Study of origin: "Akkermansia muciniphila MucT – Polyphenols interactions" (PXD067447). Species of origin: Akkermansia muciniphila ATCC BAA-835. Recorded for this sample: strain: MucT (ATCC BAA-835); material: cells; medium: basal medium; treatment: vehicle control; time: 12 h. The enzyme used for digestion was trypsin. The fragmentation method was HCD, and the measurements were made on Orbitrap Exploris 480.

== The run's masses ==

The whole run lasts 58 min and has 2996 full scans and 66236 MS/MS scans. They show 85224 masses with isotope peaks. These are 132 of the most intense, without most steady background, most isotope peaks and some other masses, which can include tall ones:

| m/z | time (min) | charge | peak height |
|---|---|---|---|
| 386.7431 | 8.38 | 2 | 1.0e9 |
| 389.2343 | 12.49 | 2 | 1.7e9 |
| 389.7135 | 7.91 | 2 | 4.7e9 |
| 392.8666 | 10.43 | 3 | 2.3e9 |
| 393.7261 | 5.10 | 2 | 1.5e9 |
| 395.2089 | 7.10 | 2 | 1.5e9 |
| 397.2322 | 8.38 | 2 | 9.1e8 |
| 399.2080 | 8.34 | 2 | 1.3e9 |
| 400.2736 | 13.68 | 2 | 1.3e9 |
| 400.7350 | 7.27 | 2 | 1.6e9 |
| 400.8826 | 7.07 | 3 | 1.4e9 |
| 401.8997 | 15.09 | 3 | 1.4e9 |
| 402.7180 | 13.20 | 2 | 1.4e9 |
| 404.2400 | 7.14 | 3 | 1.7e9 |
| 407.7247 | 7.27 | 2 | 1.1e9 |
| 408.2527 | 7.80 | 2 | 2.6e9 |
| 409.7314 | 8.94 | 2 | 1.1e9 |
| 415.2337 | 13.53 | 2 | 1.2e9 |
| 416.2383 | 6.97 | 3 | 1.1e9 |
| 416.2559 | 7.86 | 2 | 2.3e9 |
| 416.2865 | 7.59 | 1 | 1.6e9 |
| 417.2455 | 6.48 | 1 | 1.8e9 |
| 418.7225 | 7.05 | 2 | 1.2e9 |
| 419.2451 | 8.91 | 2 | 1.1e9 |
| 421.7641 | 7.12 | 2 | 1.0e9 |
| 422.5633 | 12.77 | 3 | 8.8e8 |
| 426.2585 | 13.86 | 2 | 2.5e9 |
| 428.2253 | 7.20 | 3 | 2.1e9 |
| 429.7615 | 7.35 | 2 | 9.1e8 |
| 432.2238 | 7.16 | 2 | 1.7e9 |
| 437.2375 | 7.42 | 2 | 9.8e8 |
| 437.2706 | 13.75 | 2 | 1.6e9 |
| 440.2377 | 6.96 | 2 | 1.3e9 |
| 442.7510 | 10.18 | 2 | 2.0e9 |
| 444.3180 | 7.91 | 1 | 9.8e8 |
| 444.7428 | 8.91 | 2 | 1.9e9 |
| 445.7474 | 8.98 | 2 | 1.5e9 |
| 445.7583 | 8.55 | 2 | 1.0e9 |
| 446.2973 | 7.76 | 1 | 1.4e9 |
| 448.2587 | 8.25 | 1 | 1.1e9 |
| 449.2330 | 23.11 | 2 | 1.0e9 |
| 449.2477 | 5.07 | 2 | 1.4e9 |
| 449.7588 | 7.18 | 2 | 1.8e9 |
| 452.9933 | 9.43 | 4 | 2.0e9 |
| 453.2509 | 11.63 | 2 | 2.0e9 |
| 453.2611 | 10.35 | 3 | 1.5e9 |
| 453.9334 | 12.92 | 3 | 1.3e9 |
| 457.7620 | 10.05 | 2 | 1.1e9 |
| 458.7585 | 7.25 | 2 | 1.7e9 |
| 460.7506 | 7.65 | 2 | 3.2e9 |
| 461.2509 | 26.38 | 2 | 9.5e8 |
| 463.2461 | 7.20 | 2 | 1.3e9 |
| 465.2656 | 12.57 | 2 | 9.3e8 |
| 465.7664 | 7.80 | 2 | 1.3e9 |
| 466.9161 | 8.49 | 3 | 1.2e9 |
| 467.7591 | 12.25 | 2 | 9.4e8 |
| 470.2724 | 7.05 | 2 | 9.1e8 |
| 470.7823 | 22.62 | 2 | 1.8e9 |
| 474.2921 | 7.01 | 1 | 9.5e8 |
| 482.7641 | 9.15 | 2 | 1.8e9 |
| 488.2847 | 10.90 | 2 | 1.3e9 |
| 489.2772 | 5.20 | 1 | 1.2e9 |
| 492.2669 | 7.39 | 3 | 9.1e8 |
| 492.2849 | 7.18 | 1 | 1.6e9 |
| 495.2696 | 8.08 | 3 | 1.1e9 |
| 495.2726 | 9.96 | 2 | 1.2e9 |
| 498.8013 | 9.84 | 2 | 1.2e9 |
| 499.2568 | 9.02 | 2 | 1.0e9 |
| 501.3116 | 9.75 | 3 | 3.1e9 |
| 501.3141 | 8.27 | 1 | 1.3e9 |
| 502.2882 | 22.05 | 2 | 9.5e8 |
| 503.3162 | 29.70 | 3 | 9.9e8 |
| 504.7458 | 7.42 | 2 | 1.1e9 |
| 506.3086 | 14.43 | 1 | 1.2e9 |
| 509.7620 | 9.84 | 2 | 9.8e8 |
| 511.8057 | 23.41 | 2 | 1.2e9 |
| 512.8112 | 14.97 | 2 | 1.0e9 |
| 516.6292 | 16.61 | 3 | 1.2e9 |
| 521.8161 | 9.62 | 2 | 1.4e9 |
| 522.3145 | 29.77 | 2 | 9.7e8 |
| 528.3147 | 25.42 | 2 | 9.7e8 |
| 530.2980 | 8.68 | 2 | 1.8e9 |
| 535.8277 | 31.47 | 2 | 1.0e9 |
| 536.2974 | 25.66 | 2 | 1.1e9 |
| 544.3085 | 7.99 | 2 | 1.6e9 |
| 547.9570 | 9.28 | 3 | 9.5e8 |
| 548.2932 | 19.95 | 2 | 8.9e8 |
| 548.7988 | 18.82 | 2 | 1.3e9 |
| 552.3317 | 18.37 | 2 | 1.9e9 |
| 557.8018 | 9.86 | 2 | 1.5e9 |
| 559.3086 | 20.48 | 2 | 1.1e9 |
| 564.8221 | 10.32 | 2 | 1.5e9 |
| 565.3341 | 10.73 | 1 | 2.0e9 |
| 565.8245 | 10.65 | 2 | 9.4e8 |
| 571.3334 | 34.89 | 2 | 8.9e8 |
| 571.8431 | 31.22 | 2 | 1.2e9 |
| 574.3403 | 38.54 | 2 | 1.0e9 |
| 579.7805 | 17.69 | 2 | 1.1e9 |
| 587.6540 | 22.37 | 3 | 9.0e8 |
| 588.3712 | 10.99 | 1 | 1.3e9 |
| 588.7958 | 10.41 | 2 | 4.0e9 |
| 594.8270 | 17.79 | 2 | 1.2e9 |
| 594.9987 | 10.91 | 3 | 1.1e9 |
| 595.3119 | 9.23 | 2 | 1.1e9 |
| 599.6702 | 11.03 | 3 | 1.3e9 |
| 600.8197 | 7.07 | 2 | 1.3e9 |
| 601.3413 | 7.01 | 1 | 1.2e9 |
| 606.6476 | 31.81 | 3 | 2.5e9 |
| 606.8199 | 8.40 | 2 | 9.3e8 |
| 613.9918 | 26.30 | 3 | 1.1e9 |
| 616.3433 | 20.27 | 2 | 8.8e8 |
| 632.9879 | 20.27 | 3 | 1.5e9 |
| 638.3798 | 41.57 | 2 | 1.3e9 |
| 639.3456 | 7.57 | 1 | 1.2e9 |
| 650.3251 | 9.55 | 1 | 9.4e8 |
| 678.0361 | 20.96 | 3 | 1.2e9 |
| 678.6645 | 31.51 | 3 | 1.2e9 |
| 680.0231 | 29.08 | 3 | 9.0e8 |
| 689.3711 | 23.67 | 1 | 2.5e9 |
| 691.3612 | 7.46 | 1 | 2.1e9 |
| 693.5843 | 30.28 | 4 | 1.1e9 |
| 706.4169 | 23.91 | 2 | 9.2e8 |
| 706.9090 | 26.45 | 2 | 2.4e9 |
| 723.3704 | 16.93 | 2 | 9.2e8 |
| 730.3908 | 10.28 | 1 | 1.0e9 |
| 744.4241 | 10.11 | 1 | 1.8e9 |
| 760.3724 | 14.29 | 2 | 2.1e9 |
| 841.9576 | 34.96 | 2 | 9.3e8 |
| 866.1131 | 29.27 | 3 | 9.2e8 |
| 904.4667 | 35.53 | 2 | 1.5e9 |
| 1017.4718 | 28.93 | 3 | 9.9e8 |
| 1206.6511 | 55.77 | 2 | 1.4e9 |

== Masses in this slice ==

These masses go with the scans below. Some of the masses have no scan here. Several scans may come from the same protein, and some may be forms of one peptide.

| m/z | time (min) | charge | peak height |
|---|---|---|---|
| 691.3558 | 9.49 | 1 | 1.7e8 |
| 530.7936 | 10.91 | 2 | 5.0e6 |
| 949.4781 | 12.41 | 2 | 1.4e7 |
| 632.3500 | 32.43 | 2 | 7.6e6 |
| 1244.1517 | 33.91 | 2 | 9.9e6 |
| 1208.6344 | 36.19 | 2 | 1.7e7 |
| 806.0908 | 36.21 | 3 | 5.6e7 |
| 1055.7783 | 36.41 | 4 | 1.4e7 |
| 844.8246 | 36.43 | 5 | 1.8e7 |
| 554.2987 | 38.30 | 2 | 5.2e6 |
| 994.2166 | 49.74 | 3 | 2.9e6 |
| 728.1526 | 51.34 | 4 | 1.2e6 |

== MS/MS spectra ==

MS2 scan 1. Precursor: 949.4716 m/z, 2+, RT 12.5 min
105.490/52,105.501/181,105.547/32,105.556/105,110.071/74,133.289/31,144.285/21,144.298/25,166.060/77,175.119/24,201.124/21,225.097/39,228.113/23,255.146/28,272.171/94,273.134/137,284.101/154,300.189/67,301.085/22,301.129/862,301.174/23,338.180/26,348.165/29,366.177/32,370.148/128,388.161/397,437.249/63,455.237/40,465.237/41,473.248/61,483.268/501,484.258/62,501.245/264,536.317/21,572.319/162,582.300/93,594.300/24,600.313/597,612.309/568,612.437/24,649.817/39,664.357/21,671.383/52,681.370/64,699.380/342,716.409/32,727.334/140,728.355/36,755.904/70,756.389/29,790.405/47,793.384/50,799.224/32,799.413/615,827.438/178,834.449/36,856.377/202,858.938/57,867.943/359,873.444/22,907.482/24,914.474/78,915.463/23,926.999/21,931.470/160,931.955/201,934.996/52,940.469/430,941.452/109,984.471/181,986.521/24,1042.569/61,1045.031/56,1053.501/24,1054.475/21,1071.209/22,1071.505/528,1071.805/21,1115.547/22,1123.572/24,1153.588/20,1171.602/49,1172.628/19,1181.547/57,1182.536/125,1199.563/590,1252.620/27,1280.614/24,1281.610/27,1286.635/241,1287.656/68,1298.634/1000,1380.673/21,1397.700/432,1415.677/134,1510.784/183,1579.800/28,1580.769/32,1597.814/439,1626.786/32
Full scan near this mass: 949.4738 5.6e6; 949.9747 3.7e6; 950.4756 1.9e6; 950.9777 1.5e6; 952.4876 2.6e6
Marked peaks: 175.119: y1; 272.171: y2; 483.268: y4; 612.309: y5; 727.334: y6; 856.377: y7; 984.471: y8; 1071.505: y9; 1199.563: y10; 1298.634: y11; 649.817: y11++; 1397.700: y12; 1510.784: y13; 755.904: y13++; 1597.814: y14; 799.413: y14++; 867.943: y15++; 301.129: b2; 388.161: b3; 501.245: b4; 600.313: b5; 699.380: b6; 827.438: b7; 914.474: b8; 1042.569: b9; 1171.602: b10; 1286.635: b11; 1415.677: b12; 1626.786: b14; 255.146: y2-NH3; 594.300: y5-H2O; 1053.501: y9-H2O; 1054.475: y9-NH3; 1181.547: y10-H2O; 1182.536: y10-NH3; 1280.614: y11-H2O; 1281.610: y11-NH3; 1380.673: y12-NH3; 1579.800: y14-H2O; 790.405: y14-H2O++; 858.938: y15-H2O++; 370.148: b3-H2O; 582.300: b5-H2O; 681.370: b6-H2O; 1153.588: b10-H2O; 273.134: a2; 473.248: a4; 572.319: a5; 671.383: a6; 940.469: precursor-H2O++; 201.124: internal SL; 225.097: internal HS; 300.189: internal SLV; 338.180: internal HSL; 437.249: internal HSLV; 110.071: imm(H)
Interpretation: YHSLVVQSKEDEPNPR
Confidence: 99%
Runners-up: nothing close
Protein: Anthranilate phosphoribosyltransferase (trpD, B2ULG6)

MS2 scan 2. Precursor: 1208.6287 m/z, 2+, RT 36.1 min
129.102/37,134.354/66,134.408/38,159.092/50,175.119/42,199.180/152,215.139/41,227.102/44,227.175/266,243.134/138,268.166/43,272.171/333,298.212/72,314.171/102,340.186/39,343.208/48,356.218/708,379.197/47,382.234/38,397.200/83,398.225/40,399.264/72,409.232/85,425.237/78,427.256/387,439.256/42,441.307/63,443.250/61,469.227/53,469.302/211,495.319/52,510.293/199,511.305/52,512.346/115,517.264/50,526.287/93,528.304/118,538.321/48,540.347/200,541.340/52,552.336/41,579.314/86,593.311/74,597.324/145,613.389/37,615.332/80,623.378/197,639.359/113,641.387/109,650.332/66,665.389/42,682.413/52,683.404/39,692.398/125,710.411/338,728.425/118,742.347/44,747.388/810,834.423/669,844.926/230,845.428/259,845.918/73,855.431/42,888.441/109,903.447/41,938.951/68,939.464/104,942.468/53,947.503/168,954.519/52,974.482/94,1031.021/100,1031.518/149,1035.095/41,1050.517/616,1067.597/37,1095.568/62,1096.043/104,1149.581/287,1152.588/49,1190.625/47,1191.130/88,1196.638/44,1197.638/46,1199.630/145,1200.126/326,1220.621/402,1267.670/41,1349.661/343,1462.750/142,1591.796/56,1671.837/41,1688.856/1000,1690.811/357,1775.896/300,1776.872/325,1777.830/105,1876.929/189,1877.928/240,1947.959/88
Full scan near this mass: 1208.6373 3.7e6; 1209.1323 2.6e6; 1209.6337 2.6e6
Marked peaks: 175.119: y1; 272.171: y2; 409.232: y3; 593.311: y5; 650.332: y6; 747.388: y7; 834.423: y8; 947.503: y9; 1050.517: y10; 1149.581: y11; 1220.621: y12; 1349.661: y13; 1462.750: y14; 1591.796: y15; 1688.856: y16; 844.926: y16++; 1775.896: y17; 888.441: y17++; 1876.929: y18; 1947.959: y19; 974.482: y19++; 1031.021: y20++; 227.175: b2; 356.218: b3; 469.302: b4; 540.347: b5; 641.387: b6; 728.425: b7; 954.519: b9; 1067.597: b10; 1196.638: b11; 1267.670: b12; 1671.837: y16-NH3; 623.378: b6-H2O; 710.411: b7-H2O; 199.180: a2; 441.307: a4; 512.346: a5; 613.389: a6; 1199.630: precursor-H2O++; 1200.126: precursor-NH3++; 215.139: internal LE-CO; 227.102: internal PE; 243.134: internal LE; 314.171: internal ELA; 340.186: internal PEL; 427.256: internal LELA; 469.227: internal PELE; 845.428: y16++ isotope; 1031.518: y20++ isotope; 1197.638: b11 isotope; 1877.928: y18 isotope
Interpretation: ILELATSPELEAVCISPGPSHPR
Confidence: 99%
Runners-up: nothing close
Protein: Anthranilate phosphoribosyltransferase (trpD, B2ULG6)

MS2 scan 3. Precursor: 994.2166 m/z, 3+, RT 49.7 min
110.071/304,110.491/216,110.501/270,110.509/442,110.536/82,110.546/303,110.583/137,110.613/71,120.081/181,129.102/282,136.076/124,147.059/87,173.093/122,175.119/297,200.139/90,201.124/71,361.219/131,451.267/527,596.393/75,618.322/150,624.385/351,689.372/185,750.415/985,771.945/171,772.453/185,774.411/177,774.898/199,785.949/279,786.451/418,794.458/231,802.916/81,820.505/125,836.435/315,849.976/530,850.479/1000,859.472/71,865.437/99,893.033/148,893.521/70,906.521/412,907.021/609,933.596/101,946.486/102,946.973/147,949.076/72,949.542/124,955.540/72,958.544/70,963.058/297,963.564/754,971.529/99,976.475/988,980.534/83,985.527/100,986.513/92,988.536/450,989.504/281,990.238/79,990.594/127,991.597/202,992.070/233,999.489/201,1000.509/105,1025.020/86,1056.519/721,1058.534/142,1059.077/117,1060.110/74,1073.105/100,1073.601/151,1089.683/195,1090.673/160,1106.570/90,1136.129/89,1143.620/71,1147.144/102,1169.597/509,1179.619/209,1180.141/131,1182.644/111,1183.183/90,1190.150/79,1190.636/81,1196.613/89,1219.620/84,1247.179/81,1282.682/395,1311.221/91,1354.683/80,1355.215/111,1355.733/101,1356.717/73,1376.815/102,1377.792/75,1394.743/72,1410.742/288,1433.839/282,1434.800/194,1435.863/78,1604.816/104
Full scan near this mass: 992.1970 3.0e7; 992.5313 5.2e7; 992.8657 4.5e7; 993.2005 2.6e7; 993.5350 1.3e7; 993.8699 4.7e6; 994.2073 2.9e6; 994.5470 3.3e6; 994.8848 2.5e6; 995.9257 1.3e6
Marked peaks: 175.119: y1; 361.219: y3; 618.322: y6; 836.435: y8; 999.489: y9; 1056.519: y10; 1169.597: y11; 1282.682: y12; 1410.742: y13; 774.411: y14++; 1604.816: y15; 802.916: y15++; 946.486: y17++; 624.385: b6; 820.505: b8; 933.596: b9; 1089.683: b11; 1376.815: b13; 1433.839: b14; 785.949: b15++; 849.976: b16++; 906.521: b17++; 963.058: b18++; 1073.105: b20++; 1394.743: b27-H2O++; 596.393: a6; 988.536: precursor-NH3+++; 110.071: imm(H); 120.081: imm(F); 136.076: imm(Y); 786.451: b15++ isotope; 850.479: b16++ isotope; 907.021: b17++ isotope; 1073.601: b20++ isotope
Interpretation: RLPASVPVLGVC(pam)LGHQLLGYFAGAEVSR
Confidence: 75%
Runners-up: anything else (25%)
Protein: Anthranilate phosphoribosyltransferase (trpD, B2ULG6), if the peptide is right

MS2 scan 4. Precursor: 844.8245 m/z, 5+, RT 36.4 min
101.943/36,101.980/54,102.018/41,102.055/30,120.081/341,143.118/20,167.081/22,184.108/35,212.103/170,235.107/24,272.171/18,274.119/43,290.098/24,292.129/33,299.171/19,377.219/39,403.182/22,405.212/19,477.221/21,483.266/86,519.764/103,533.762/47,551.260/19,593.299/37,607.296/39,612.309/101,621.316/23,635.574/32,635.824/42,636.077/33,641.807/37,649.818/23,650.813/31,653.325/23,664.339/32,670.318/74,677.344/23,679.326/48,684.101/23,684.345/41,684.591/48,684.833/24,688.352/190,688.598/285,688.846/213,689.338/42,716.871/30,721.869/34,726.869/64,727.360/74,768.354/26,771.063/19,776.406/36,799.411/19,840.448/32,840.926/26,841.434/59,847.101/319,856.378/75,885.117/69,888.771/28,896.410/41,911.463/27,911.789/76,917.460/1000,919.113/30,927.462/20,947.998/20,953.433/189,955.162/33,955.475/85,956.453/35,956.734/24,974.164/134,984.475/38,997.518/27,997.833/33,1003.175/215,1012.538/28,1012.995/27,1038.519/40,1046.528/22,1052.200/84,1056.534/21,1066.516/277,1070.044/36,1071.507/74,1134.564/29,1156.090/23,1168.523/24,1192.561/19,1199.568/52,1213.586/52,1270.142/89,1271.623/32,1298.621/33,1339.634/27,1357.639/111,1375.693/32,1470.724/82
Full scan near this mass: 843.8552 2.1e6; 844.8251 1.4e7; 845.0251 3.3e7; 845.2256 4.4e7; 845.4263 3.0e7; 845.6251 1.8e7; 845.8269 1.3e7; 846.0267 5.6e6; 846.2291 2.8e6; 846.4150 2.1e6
Compared with scan 1, this peptide measures about 2322.16 Da heavier. Recurring here: that scan's y5, y7, y8, y9, y10, y11, y11++ and y14++.
Marked peaks: 272.171: y2; 483.266: y4; 612.309: y5; 856.378: y7; 984.475: y8; 1071.507: y9; 1199.568: y10; 1298.621: y11; 649.818: y11++; 799.411: y14++; 1156.090: y20++; 771.063: y20+++; 1270.142: y22++; 847.101: y22+++; 885.117: y23+++; 1375.693: y24++; 917.460: y24+++; 955.162: y25+++; 974.164: y26+++; 1003.175: y27+++; 1052.200: y28+++; 290.098: b3; 403.182: b4; 653.325: b6; 768.354: b7; 896.410: b9; 953.433: b10; 477.221: b10++; 1066.516: b11; 533.762: b11++; 1213.586: b12; 607.296: b12++; 650.813: b13++; 1357.639: b14; 679.326: b14++; 1470.724: b15; 641.807: b13-H2O++; 1339.634: b14-H2O; 670.318: b14-H2O++; 726.869: b15-H2O++; 1038.519: a11; 184.108: internal PN-CO; 212.103: internal PN; 235.107: internal FS; 274.119: internal FSG-H2O; 292.129: internal FSG; 299.171: internal GAGL; 405.212: internal GLFS; 102.055: imm(E); 120.081: imm(F)
Interpretation: SSDIIHDGAGLFSGLPNPMTVGRYHSLVVQSKEDEPNPR
Confidence: 99%
Runners-up: nothing close
Protein: Anthranilate phosphoribosyltransferase (trpD, B2ULG6)

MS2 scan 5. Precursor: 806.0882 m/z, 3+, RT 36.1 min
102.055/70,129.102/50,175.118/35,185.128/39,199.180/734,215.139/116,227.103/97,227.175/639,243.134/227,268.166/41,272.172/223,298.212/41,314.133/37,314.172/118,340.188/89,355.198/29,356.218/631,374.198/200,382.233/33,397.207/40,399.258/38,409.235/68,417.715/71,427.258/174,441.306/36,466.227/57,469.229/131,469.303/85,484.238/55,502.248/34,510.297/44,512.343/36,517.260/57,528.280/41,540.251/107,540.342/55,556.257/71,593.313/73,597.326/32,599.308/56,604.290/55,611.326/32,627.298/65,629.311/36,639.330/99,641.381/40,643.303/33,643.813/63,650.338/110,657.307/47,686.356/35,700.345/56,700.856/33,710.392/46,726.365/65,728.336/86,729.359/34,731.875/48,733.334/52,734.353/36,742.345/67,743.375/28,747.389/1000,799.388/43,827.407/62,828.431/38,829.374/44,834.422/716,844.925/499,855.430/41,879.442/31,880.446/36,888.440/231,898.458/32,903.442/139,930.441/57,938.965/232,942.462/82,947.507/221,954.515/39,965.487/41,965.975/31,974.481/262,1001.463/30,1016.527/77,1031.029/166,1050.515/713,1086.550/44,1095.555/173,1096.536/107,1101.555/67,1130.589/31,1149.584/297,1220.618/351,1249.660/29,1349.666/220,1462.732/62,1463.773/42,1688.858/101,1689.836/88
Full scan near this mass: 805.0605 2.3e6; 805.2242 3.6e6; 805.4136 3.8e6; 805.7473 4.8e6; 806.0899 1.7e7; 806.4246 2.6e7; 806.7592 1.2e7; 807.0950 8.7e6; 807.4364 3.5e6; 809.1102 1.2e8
The same neutral mass as scan 2, at another charge and at about the same time. Recurring here: that scan's y11, y12, y13, y16, y16++, y17++, y19++ and y20++.
Marked peaks: 175.118: y1; 272.172: y2; 409.235: y3; 593.313: y5; 650.338: y6; 747.389: y7; 374.198: y7++; 834.422: y8; 417.715: y8++; 947.507: y9; 1050.515: y10; 1149.584: y11; 1220.618: y12; 1349.666: y13; 731.875: y14++; 1688.858: y16; 844.925: y16++; 888.440: y17++; 938.965: y18++; 974.481: y19++; 1031.029: y20++; 1095.555: y21++; 227.175: b2; 356.218: b3; 469.303: b4; 540.342: b5; 641.381: b6; 954.515: b9; 879.442: y17-H2O++; 965.487: y19-H2O++; 965.975: y19-NH3++; 1086.550: y21-H2O++; 1249.660: b12-H2O; 199.180: a2; 441.306: a4; 512.343: a5; 185.128: internal LA; 215.139: internal LE-CO; 227.103: internal PE; 243.134: internal LE; 314.133: internal SPE; 314.172: internal ELA; 340.188: internal PEL; 355.198: internal ISPG; 427.258: internal LELA; 469.229: internal PELE; 639.330: internal PELEAV; 102.055: imm(E)
Interpretation: ILELATSPELEAVCISPGPSHPR
Confidence: 99%
Runners-up: nothing close
Protein: Anthranilate phosphoribosyltransferase (trpD, B2ULG6)
Probable co-eluting peptide: KNKWMAEHM(ox)LLLGIESPDGTK, charge 3, m/z 805.41; its peaks: 517.260: y5; 604.290: y6; 733.334: y7; 903.442: y9; 1016.527: y10

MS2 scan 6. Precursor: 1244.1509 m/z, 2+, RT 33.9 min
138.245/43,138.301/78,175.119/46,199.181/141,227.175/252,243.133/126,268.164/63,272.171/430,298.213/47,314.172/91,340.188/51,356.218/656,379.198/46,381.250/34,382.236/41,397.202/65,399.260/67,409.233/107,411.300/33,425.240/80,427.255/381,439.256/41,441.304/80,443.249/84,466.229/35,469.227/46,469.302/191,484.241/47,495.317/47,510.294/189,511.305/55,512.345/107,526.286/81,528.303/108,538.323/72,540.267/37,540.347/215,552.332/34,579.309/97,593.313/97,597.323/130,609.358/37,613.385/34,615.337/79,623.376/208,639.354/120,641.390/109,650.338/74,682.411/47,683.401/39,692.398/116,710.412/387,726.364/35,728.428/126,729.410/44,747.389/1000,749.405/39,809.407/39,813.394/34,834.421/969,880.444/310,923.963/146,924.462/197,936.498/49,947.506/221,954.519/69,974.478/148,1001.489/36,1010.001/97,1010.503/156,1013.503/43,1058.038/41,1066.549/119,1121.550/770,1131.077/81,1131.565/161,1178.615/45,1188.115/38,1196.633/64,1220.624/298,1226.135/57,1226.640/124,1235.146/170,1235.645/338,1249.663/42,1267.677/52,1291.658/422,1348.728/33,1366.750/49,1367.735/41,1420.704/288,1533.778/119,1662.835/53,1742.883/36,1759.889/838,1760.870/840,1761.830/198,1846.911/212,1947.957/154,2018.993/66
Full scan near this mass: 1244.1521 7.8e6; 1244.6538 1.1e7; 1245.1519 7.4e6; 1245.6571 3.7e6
Relative to scan 2, the neutral mass is about 71.04 Da heavier. Recurring here: that scan's y1, y2, y3, y5, y6, y7, y8 and y9. Shifted by that mass: scan 2's y10 to 1121.550, y11 to 1220.624, y12 to 1291.658, y13 to 1420.704, y14 to 1533.778.
Marked peaks: 175.119: y1; 272.171: y2; 409.233: y3; 593.313: y5; 650.338: y6; 747.389: y7; 834.421: y8; 947.506: y9; 1121.550: y10; 1220.624: y11; 1291.658: y12; 1420.704: y13; 1533.778: y14; 1662.835: y15; 1759.889: y16; 880.444: y16++; 1846.911: y17; 923.963: y17++; 1947.957: y18; 974.478: y18++; 2018.993: y19; 1010.001: y19++; 1066.549: y20++; 1131.077: y21++; 227.175: b2; 356.218: b3; 469.302: b4; 540.347: b5; 641.390: b6; 728.428: b7; 954.519: b9; 1196.633: b11; 1267.677: b12; 1366.750: b13; 1001.489: y19-NH3++; 1058.038: y20-NH3++; 623.376: b6-H2O; 710.412: b7-H2O; 936.498: b9-H2O; 1178.615: b11-H2O; 1249.663: b12-H2O; 1348.728: b13-H2O; 199.181: a2; 441.304: a4; 512.345: a5; 1235.146: precursor-H2O++; 1235.645: precursor-NH3++; 243.133: internal LE; 314.172: internal ELA; 340.188: internal PEL; 427.255: internal LELA; 469.227: internal PELE; 540.267: internal PELEA; 924.462: y17++ isotope; 1010.503: y19++ isotope
Interpretation: ILELATSPELEAVC(pam)ISPGPSHPR
Confidence: 90%
Runners-up: nothing close
Protein: Anthranilate phosphoribosyltransferase (trpD, B2ULG6)

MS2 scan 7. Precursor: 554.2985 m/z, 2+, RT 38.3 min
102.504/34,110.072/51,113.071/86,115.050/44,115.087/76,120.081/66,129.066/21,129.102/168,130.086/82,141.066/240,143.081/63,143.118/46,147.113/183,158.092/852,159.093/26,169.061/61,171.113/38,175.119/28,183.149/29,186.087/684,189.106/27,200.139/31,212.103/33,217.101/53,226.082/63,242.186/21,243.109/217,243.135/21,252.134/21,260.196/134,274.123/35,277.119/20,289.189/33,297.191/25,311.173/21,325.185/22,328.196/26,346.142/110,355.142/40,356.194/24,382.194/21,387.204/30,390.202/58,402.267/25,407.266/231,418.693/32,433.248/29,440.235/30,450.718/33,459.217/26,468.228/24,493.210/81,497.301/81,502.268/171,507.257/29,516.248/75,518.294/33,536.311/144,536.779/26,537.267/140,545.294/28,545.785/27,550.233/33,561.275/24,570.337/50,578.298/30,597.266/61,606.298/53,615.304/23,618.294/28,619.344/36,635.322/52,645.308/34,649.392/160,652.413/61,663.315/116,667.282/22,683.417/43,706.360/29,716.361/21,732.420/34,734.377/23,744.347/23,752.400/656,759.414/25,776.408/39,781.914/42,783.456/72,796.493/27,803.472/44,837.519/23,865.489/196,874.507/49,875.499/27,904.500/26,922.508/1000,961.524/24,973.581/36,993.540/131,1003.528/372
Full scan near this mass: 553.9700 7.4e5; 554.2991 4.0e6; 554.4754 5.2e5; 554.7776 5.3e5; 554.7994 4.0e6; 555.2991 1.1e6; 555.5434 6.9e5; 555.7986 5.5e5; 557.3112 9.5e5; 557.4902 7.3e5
Marked peaks: 147.113: y1; 260.196: y2; 407.266: y3; 536.311: y4; 649.392: y5; 752.400: y6; 865.489: y7; 433.248: y7++; 922.508: y8; 993.540: y9; 186.087: b2; 243.109: b3; 356.194: b4; 129.102: y1-H2O; 130.086: y1-NH3; 242.186: y2-H2O; 518.294: y4-H2O; 904.500: y8-H2O; 169.061: b2-NH3; 226.082: b3-NH3; 158.092: a2; 328.196: a4; 545.294: precursor-H2O++; 545.785: precursor-NH3++; 129.066: internal AG; 143.118: internal GL-CO; 171.113: internal GL; 189.106: internal LC-CO; 217.101: internal LC; 243.135: internal LE; 274.123: internal GLC; 277.119: internal EF; 346.142: internal CLE; 387.204: internal GLCL; 390.202: internal LEF; 493.210: internal CLEF; 120.081: imm(F)
Interpretation: NAGLCLEFLK
Confidence: 99%
Runners-up: nothing close
Protein: Anthranilate phosphoribosyltransferase (trpD, B2ULG6)
Probable co-eluting peptide: AATDEAKVAALMEVLK, charge 3, m/z 553.97; its peaks: 143.081: b2; 619.344: y5; 803.472: y7; 874.507: y8; 973.581: y9

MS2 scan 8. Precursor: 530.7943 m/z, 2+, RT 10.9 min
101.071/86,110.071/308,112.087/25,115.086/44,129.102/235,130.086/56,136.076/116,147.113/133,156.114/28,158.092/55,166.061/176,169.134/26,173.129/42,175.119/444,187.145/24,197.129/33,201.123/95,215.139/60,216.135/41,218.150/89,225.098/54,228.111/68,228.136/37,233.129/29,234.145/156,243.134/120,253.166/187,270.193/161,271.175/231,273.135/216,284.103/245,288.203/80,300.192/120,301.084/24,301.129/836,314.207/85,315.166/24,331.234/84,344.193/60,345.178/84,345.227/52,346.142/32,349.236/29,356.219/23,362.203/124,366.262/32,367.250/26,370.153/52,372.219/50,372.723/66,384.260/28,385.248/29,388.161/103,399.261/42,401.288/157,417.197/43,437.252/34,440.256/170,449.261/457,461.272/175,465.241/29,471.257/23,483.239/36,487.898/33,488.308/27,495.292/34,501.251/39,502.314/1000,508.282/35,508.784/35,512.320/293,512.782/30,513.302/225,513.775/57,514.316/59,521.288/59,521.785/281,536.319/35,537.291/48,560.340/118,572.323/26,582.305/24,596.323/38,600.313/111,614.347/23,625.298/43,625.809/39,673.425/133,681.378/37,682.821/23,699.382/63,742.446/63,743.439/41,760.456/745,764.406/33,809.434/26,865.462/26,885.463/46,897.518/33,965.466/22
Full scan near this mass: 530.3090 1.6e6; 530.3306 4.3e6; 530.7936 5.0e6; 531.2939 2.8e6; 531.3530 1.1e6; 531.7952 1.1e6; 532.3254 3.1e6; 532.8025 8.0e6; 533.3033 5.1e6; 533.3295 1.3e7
Compared with scan 1, this peptide measures about 837.35 Da lighter. The peaks in common include scan 1's b2, b3, b4, b5 and b6. Shifted by that mass: scan 1's y8 to 147.113 (y1 here), y9 to 234.145 (y2 here), y10 to 362.203 (y3 here), y11 to 461.272 (y4 here), y12 to 560.340 (y5 here).
Marked peaks: 147.113: y1; 234.145: y2; 362.203: y3; 461.272: y4; 560.340: y5; 673.425: y6; 760.456: y7; 897.518: y8; 449.261: y8++; 301.129: b2; 388.161: b3; 501.251: b4; 600.313: b5; 699.382: b6; 129.102: y1-H2O; 130.086: y1-NH3; 216.135: y2-H2O; 344.193: y3-H2O; 345.178: y3-NH3; 742.446: y7-H2O; 372.219: y7-NH3++; 440.256: y8-H2O++; 370.153: b3-H2O; 483.239: b4-H2O; 582.305: b5-H2O; 681.378: b6-H2O; 809.434: b7-H2O; 273.135: a2; 572.323: a5; 521.785: precursor-H2O++; 173.129: internal SL-CO; 201.123: internal SL; 225.098: internal HS; 228.136: internal VQ; 300.192: internal SLV; 315.166: internal VQS; 399.261: internal SLVV; 437.252: internal HSLV; 101.071: imm(Q); 110.071: imm(H); 136.076: imm(Y)
Interpretation: YHSLVVQSK
Confidence: 99%
Runners-up: nothing close
Protein: Anthranilate phosphoribosyltransferase (trpD, B2ULG6)

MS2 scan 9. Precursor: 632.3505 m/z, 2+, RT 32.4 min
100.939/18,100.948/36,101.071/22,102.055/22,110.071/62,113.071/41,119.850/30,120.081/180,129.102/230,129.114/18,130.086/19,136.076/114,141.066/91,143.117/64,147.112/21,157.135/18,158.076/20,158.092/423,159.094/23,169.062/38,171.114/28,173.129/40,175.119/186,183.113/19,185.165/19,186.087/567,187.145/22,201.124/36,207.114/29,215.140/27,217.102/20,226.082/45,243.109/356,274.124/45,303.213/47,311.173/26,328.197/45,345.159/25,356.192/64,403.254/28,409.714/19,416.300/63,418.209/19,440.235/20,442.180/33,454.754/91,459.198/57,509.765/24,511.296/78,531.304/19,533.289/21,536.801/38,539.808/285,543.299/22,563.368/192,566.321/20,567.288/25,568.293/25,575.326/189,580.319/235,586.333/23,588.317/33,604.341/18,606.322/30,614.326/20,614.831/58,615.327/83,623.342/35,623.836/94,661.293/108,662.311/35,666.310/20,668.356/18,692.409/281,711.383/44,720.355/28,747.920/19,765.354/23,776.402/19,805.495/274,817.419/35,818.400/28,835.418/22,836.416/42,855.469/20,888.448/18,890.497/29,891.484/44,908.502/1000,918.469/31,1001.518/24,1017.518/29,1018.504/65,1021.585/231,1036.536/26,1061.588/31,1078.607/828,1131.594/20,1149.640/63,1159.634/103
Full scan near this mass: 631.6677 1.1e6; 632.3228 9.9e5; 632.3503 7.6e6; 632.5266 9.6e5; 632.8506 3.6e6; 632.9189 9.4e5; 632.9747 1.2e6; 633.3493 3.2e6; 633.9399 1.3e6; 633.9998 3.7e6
Compared with scan 7, this peptide measures about 156.10 Da heavier. The peaks in common include scan 7's b2, b3 and b4. Shifted by that mass: that scan's y1 to 303.213 (y2 here), y2 to 416.300 (y3 here), y3 to 563.368 (y4 here), y4 to 692.409 (y5 here), y5 to 805.495 (y6 here).
Marked peaks: 175.119: y1; 303.213: y2; 416.300: y3; 563.368: y4; 692.409: y5; 805.495: y6; 403.254: y6++; 908.502: y7; 454.754: y7++; 1021.585: y8; 511.296: y8++; 1078.607: y9; 539.808: y9++; 1149.640: y10; 575.326: y10++; 186.087: b2; 243.109: b3; 356.192: b4; 459.198: b5; 890.497: y7-H2O; 891.484: y7-NH3; 1061.588: y9-NH3; 566.321: y10-H2O++; 169.062: b2-NH3; 226.082: b3-NH3; 442.180: b5-NH3; 158.092: a2; 328.197: a4; 623.342: precursor-H2O++; 623.836: precursor-NH3++; 143.117: internal GL-CO; 171.114: internal GL; 217.102: internal LC; 274.124: internal GLC; 345.159: internal AGLC; 102.055: imm(E); 120.081: imm(F); 129.114: imm(R); 159.094: a2 isotope
Interpretation: NAGLCLEFLKR
Confidence: 99%
Runners-up: nothing close
Protein: Anthranilate phosphoribosyltransferase (trpD, B2ULG6)

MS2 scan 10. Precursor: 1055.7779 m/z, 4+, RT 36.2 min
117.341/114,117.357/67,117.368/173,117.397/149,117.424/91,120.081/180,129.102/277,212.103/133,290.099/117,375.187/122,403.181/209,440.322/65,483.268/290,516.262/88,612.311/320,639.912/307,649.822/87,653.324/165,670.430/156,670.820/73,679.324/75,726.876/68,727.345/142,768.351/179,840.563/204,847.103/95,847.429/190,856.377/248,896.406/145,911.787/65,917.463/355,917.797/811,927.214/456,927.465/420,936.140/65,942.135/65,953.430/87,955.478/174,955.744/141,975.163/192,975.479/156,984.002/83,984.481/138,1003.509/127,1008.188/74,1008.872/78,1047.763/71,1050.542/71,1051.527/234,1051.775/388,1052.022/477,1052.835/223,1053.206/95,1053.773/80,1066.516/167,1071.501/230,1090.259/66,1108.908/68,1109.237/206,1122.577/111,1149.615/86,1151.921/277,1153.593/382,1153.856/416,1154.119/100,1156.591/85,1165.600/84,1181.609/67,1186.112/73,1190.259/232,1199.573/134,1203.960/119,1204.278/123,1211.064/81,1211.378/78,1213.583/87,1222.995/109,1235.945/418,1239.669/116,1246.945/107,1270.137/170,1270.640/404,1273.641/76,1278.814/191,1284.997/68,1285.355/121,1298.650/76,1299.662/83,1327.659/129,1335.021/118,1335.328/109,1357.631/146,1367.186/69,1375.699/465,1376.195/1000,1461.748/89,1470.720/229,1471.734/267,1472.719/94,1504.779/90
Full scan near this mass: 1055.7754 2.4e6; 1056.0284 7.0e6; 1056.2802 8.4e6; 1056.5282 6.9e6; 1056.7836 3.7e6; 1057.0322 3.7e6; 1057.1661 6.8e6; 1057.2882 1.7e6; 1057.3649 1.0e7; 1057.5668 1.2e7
The same neutral mass as scan 4, in a different charge state and at about the same time. The peaks in common include that scan's y8, y9, y10, y11++, y22++, y22+++, y24++ and y24+++.
Marked peaks: 483.268: y4; 612.311: y5; 727.345: y6; 856.377: y7; 984.481: y8; 1071.501: y9; 1199.573: y10; 1298.650: y11; 649.822: y11++; 1270.137: y22++; 847.103: y22+++; 1375.699: y24++; 917.463: y24+++; 1108.908: y30+++; 290.099: b3; 403.181: b4; 516.262: b5; 653.324: b6; 768.351: b7; 896.406: b9; 953.430: b10; 1066.516: b11; 1213.583: b12; 1357.631: b14; 679.324: b14++; 1470.720: b15; 955.478: b19++; 1461.748: b28++; 1050.542: b30+++; 1367.186: y24-NH3++; 375.187: a4; 1051.527: precursor-NH3++++; 120.081: imm(F); 917.797: y24+++ isotope; 1051.775: precursor-NH3++++ isotope; 1052.022: precursor-NH3++++ 2nd isotope; 1109.237: y30+++ isotope; 1270.640: y22++ isotope; 1299.662: y11 isotope; 1376.195: y24++ isotope; 1471.734: b15 isotope
Interpretation: SSDIIHDGAGLFSGLPNPMTVGRYHSLVVQSKEDEPNPR
Confidence: 99%
Runners-up: nothing close
Protein: Anthranilate phosphoribosyltransferase (trpD, B2ULG6)

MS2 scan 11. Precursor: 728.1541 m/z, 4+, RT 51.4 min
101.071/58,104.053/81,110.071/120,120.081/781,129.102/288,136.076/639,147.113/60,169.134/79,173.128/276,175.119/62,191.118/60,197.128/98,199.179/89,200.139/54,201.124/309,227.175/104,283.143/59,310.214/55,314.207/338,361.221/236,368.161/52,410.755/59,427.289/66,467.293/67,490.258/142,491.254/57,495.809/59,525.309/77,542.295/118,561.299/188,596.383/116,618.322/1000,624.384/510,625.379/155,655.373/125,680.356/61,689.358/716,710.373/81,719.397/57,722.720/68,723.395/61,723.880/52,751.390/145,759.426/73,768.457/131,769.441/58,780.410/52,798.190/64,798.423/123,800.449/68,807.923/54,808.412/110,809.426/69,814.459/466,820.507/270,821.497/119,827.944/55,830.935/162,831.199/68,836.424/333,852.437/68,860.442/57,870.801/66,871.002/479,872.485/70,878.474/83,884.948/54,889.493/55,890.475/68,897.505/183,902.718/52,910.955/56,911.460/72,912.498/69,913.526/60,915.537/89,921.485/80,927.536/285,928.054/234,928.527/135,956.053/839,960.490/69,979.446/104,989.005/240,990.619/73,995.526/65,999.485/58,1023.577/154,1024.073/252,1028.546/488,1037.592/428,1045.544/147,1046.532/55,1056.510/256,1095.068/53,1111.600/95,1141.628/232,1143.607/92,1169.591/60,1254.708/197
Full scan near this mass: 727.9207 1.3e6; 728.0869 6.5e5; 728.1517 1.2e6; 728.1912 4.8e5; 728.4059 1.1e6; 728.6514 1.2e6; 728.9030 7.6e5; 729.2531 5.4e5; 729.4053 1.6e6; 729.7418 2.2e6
Marked peaks: 175.119: y1; 361.221: y3; 490.258: y4; 561.299: y5; 618.322: y6; 689.358: y7; 836.424: y8; 999.485: y9; 1056.510: y10; 1169.591: y11; 910.955: y17++; 960.490: y18++; 989.005: y19++; 1045.544: y20++; 1095.068: y21++; 1143.607: y22++; 525.309: b5; 624.384: b6; 820.507: b8; 410.755: b8++; 467.293: b9++; 990.619: b10; 495.809: b10++; 814.459: b16++; 871.002: b17++; 927.536: b18++; 956.053: b19++; 1037.592: b20++; 912.498: b27+++; 596.383: a6; 169.134: internal VP-CO; 197.128: internal VP; 199.179: internal LL-CO; 227.175: internal LL; 310.214: internal PVL; 368.161: internal GYF; 101.071: imm(Q); 110.071: imm(H); 120.081: imm(F); 136.076: imm(Y); 911.460: y17++ isotope
Interpretation: RLPASVPVLGVCLGHQLLGYFAGAEVSR
Confidence: 99%
Runners-up: nothing close
Protein: Anthranilate phosphoribosyltransferase (trpD, B2ULG6)

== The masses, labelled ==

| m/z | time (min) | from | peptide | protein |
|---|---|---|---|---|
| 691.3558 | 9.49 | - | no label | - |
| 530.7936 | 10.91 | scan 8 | YHSLVVQSK | trpD |
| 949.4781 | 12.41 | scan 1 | YHSLVVQSKEDEPNPR | trpD |
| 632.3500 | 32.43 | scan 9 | NAGLCLEFLKR | trpD |
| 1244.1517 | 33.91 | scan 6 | ILELATSPELEAVC(pam)ISPGPSHPR | trpD |
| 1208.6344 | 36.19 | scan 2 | ILELATSPELEAVCISPGPSHPR | trpD |
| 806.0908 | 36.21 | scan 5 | ILELATSPELEAVCISPGPSHPR | trpD |
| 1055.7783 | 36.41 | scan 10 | SSDIIHDGAGLFSGLPNPMTVGRYHSLVVQSKEDEPNPR | trpD |
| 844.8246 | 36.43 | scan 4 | SSDIIHDGAGLFSGLPNPMTVGRYHSLVVQSKEDEPNPR | trpD |
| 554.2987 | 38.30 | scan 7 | NAGLCLEFLK | trpD |
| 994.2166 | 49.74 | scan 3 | RLPASVPVLGVC(pam)LGHQLLGYFAGAEVSR (uncertain) | trpD, if the peptide is right |
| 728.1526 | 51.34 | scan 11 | RLPASVPVLGVCLGHQLLGYFAGAEVSR | trpD |

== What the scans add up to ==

- Scans 1, 2, 4, 5, 6, 7, 8, 9, 10 and 11: 7 peptides of Anthranilate phosphoribosyltransferase (trpD, B2ULG6). These scans cover residues 36-96 and 105-143 of its 530 residues. Scan 3 may belong here too.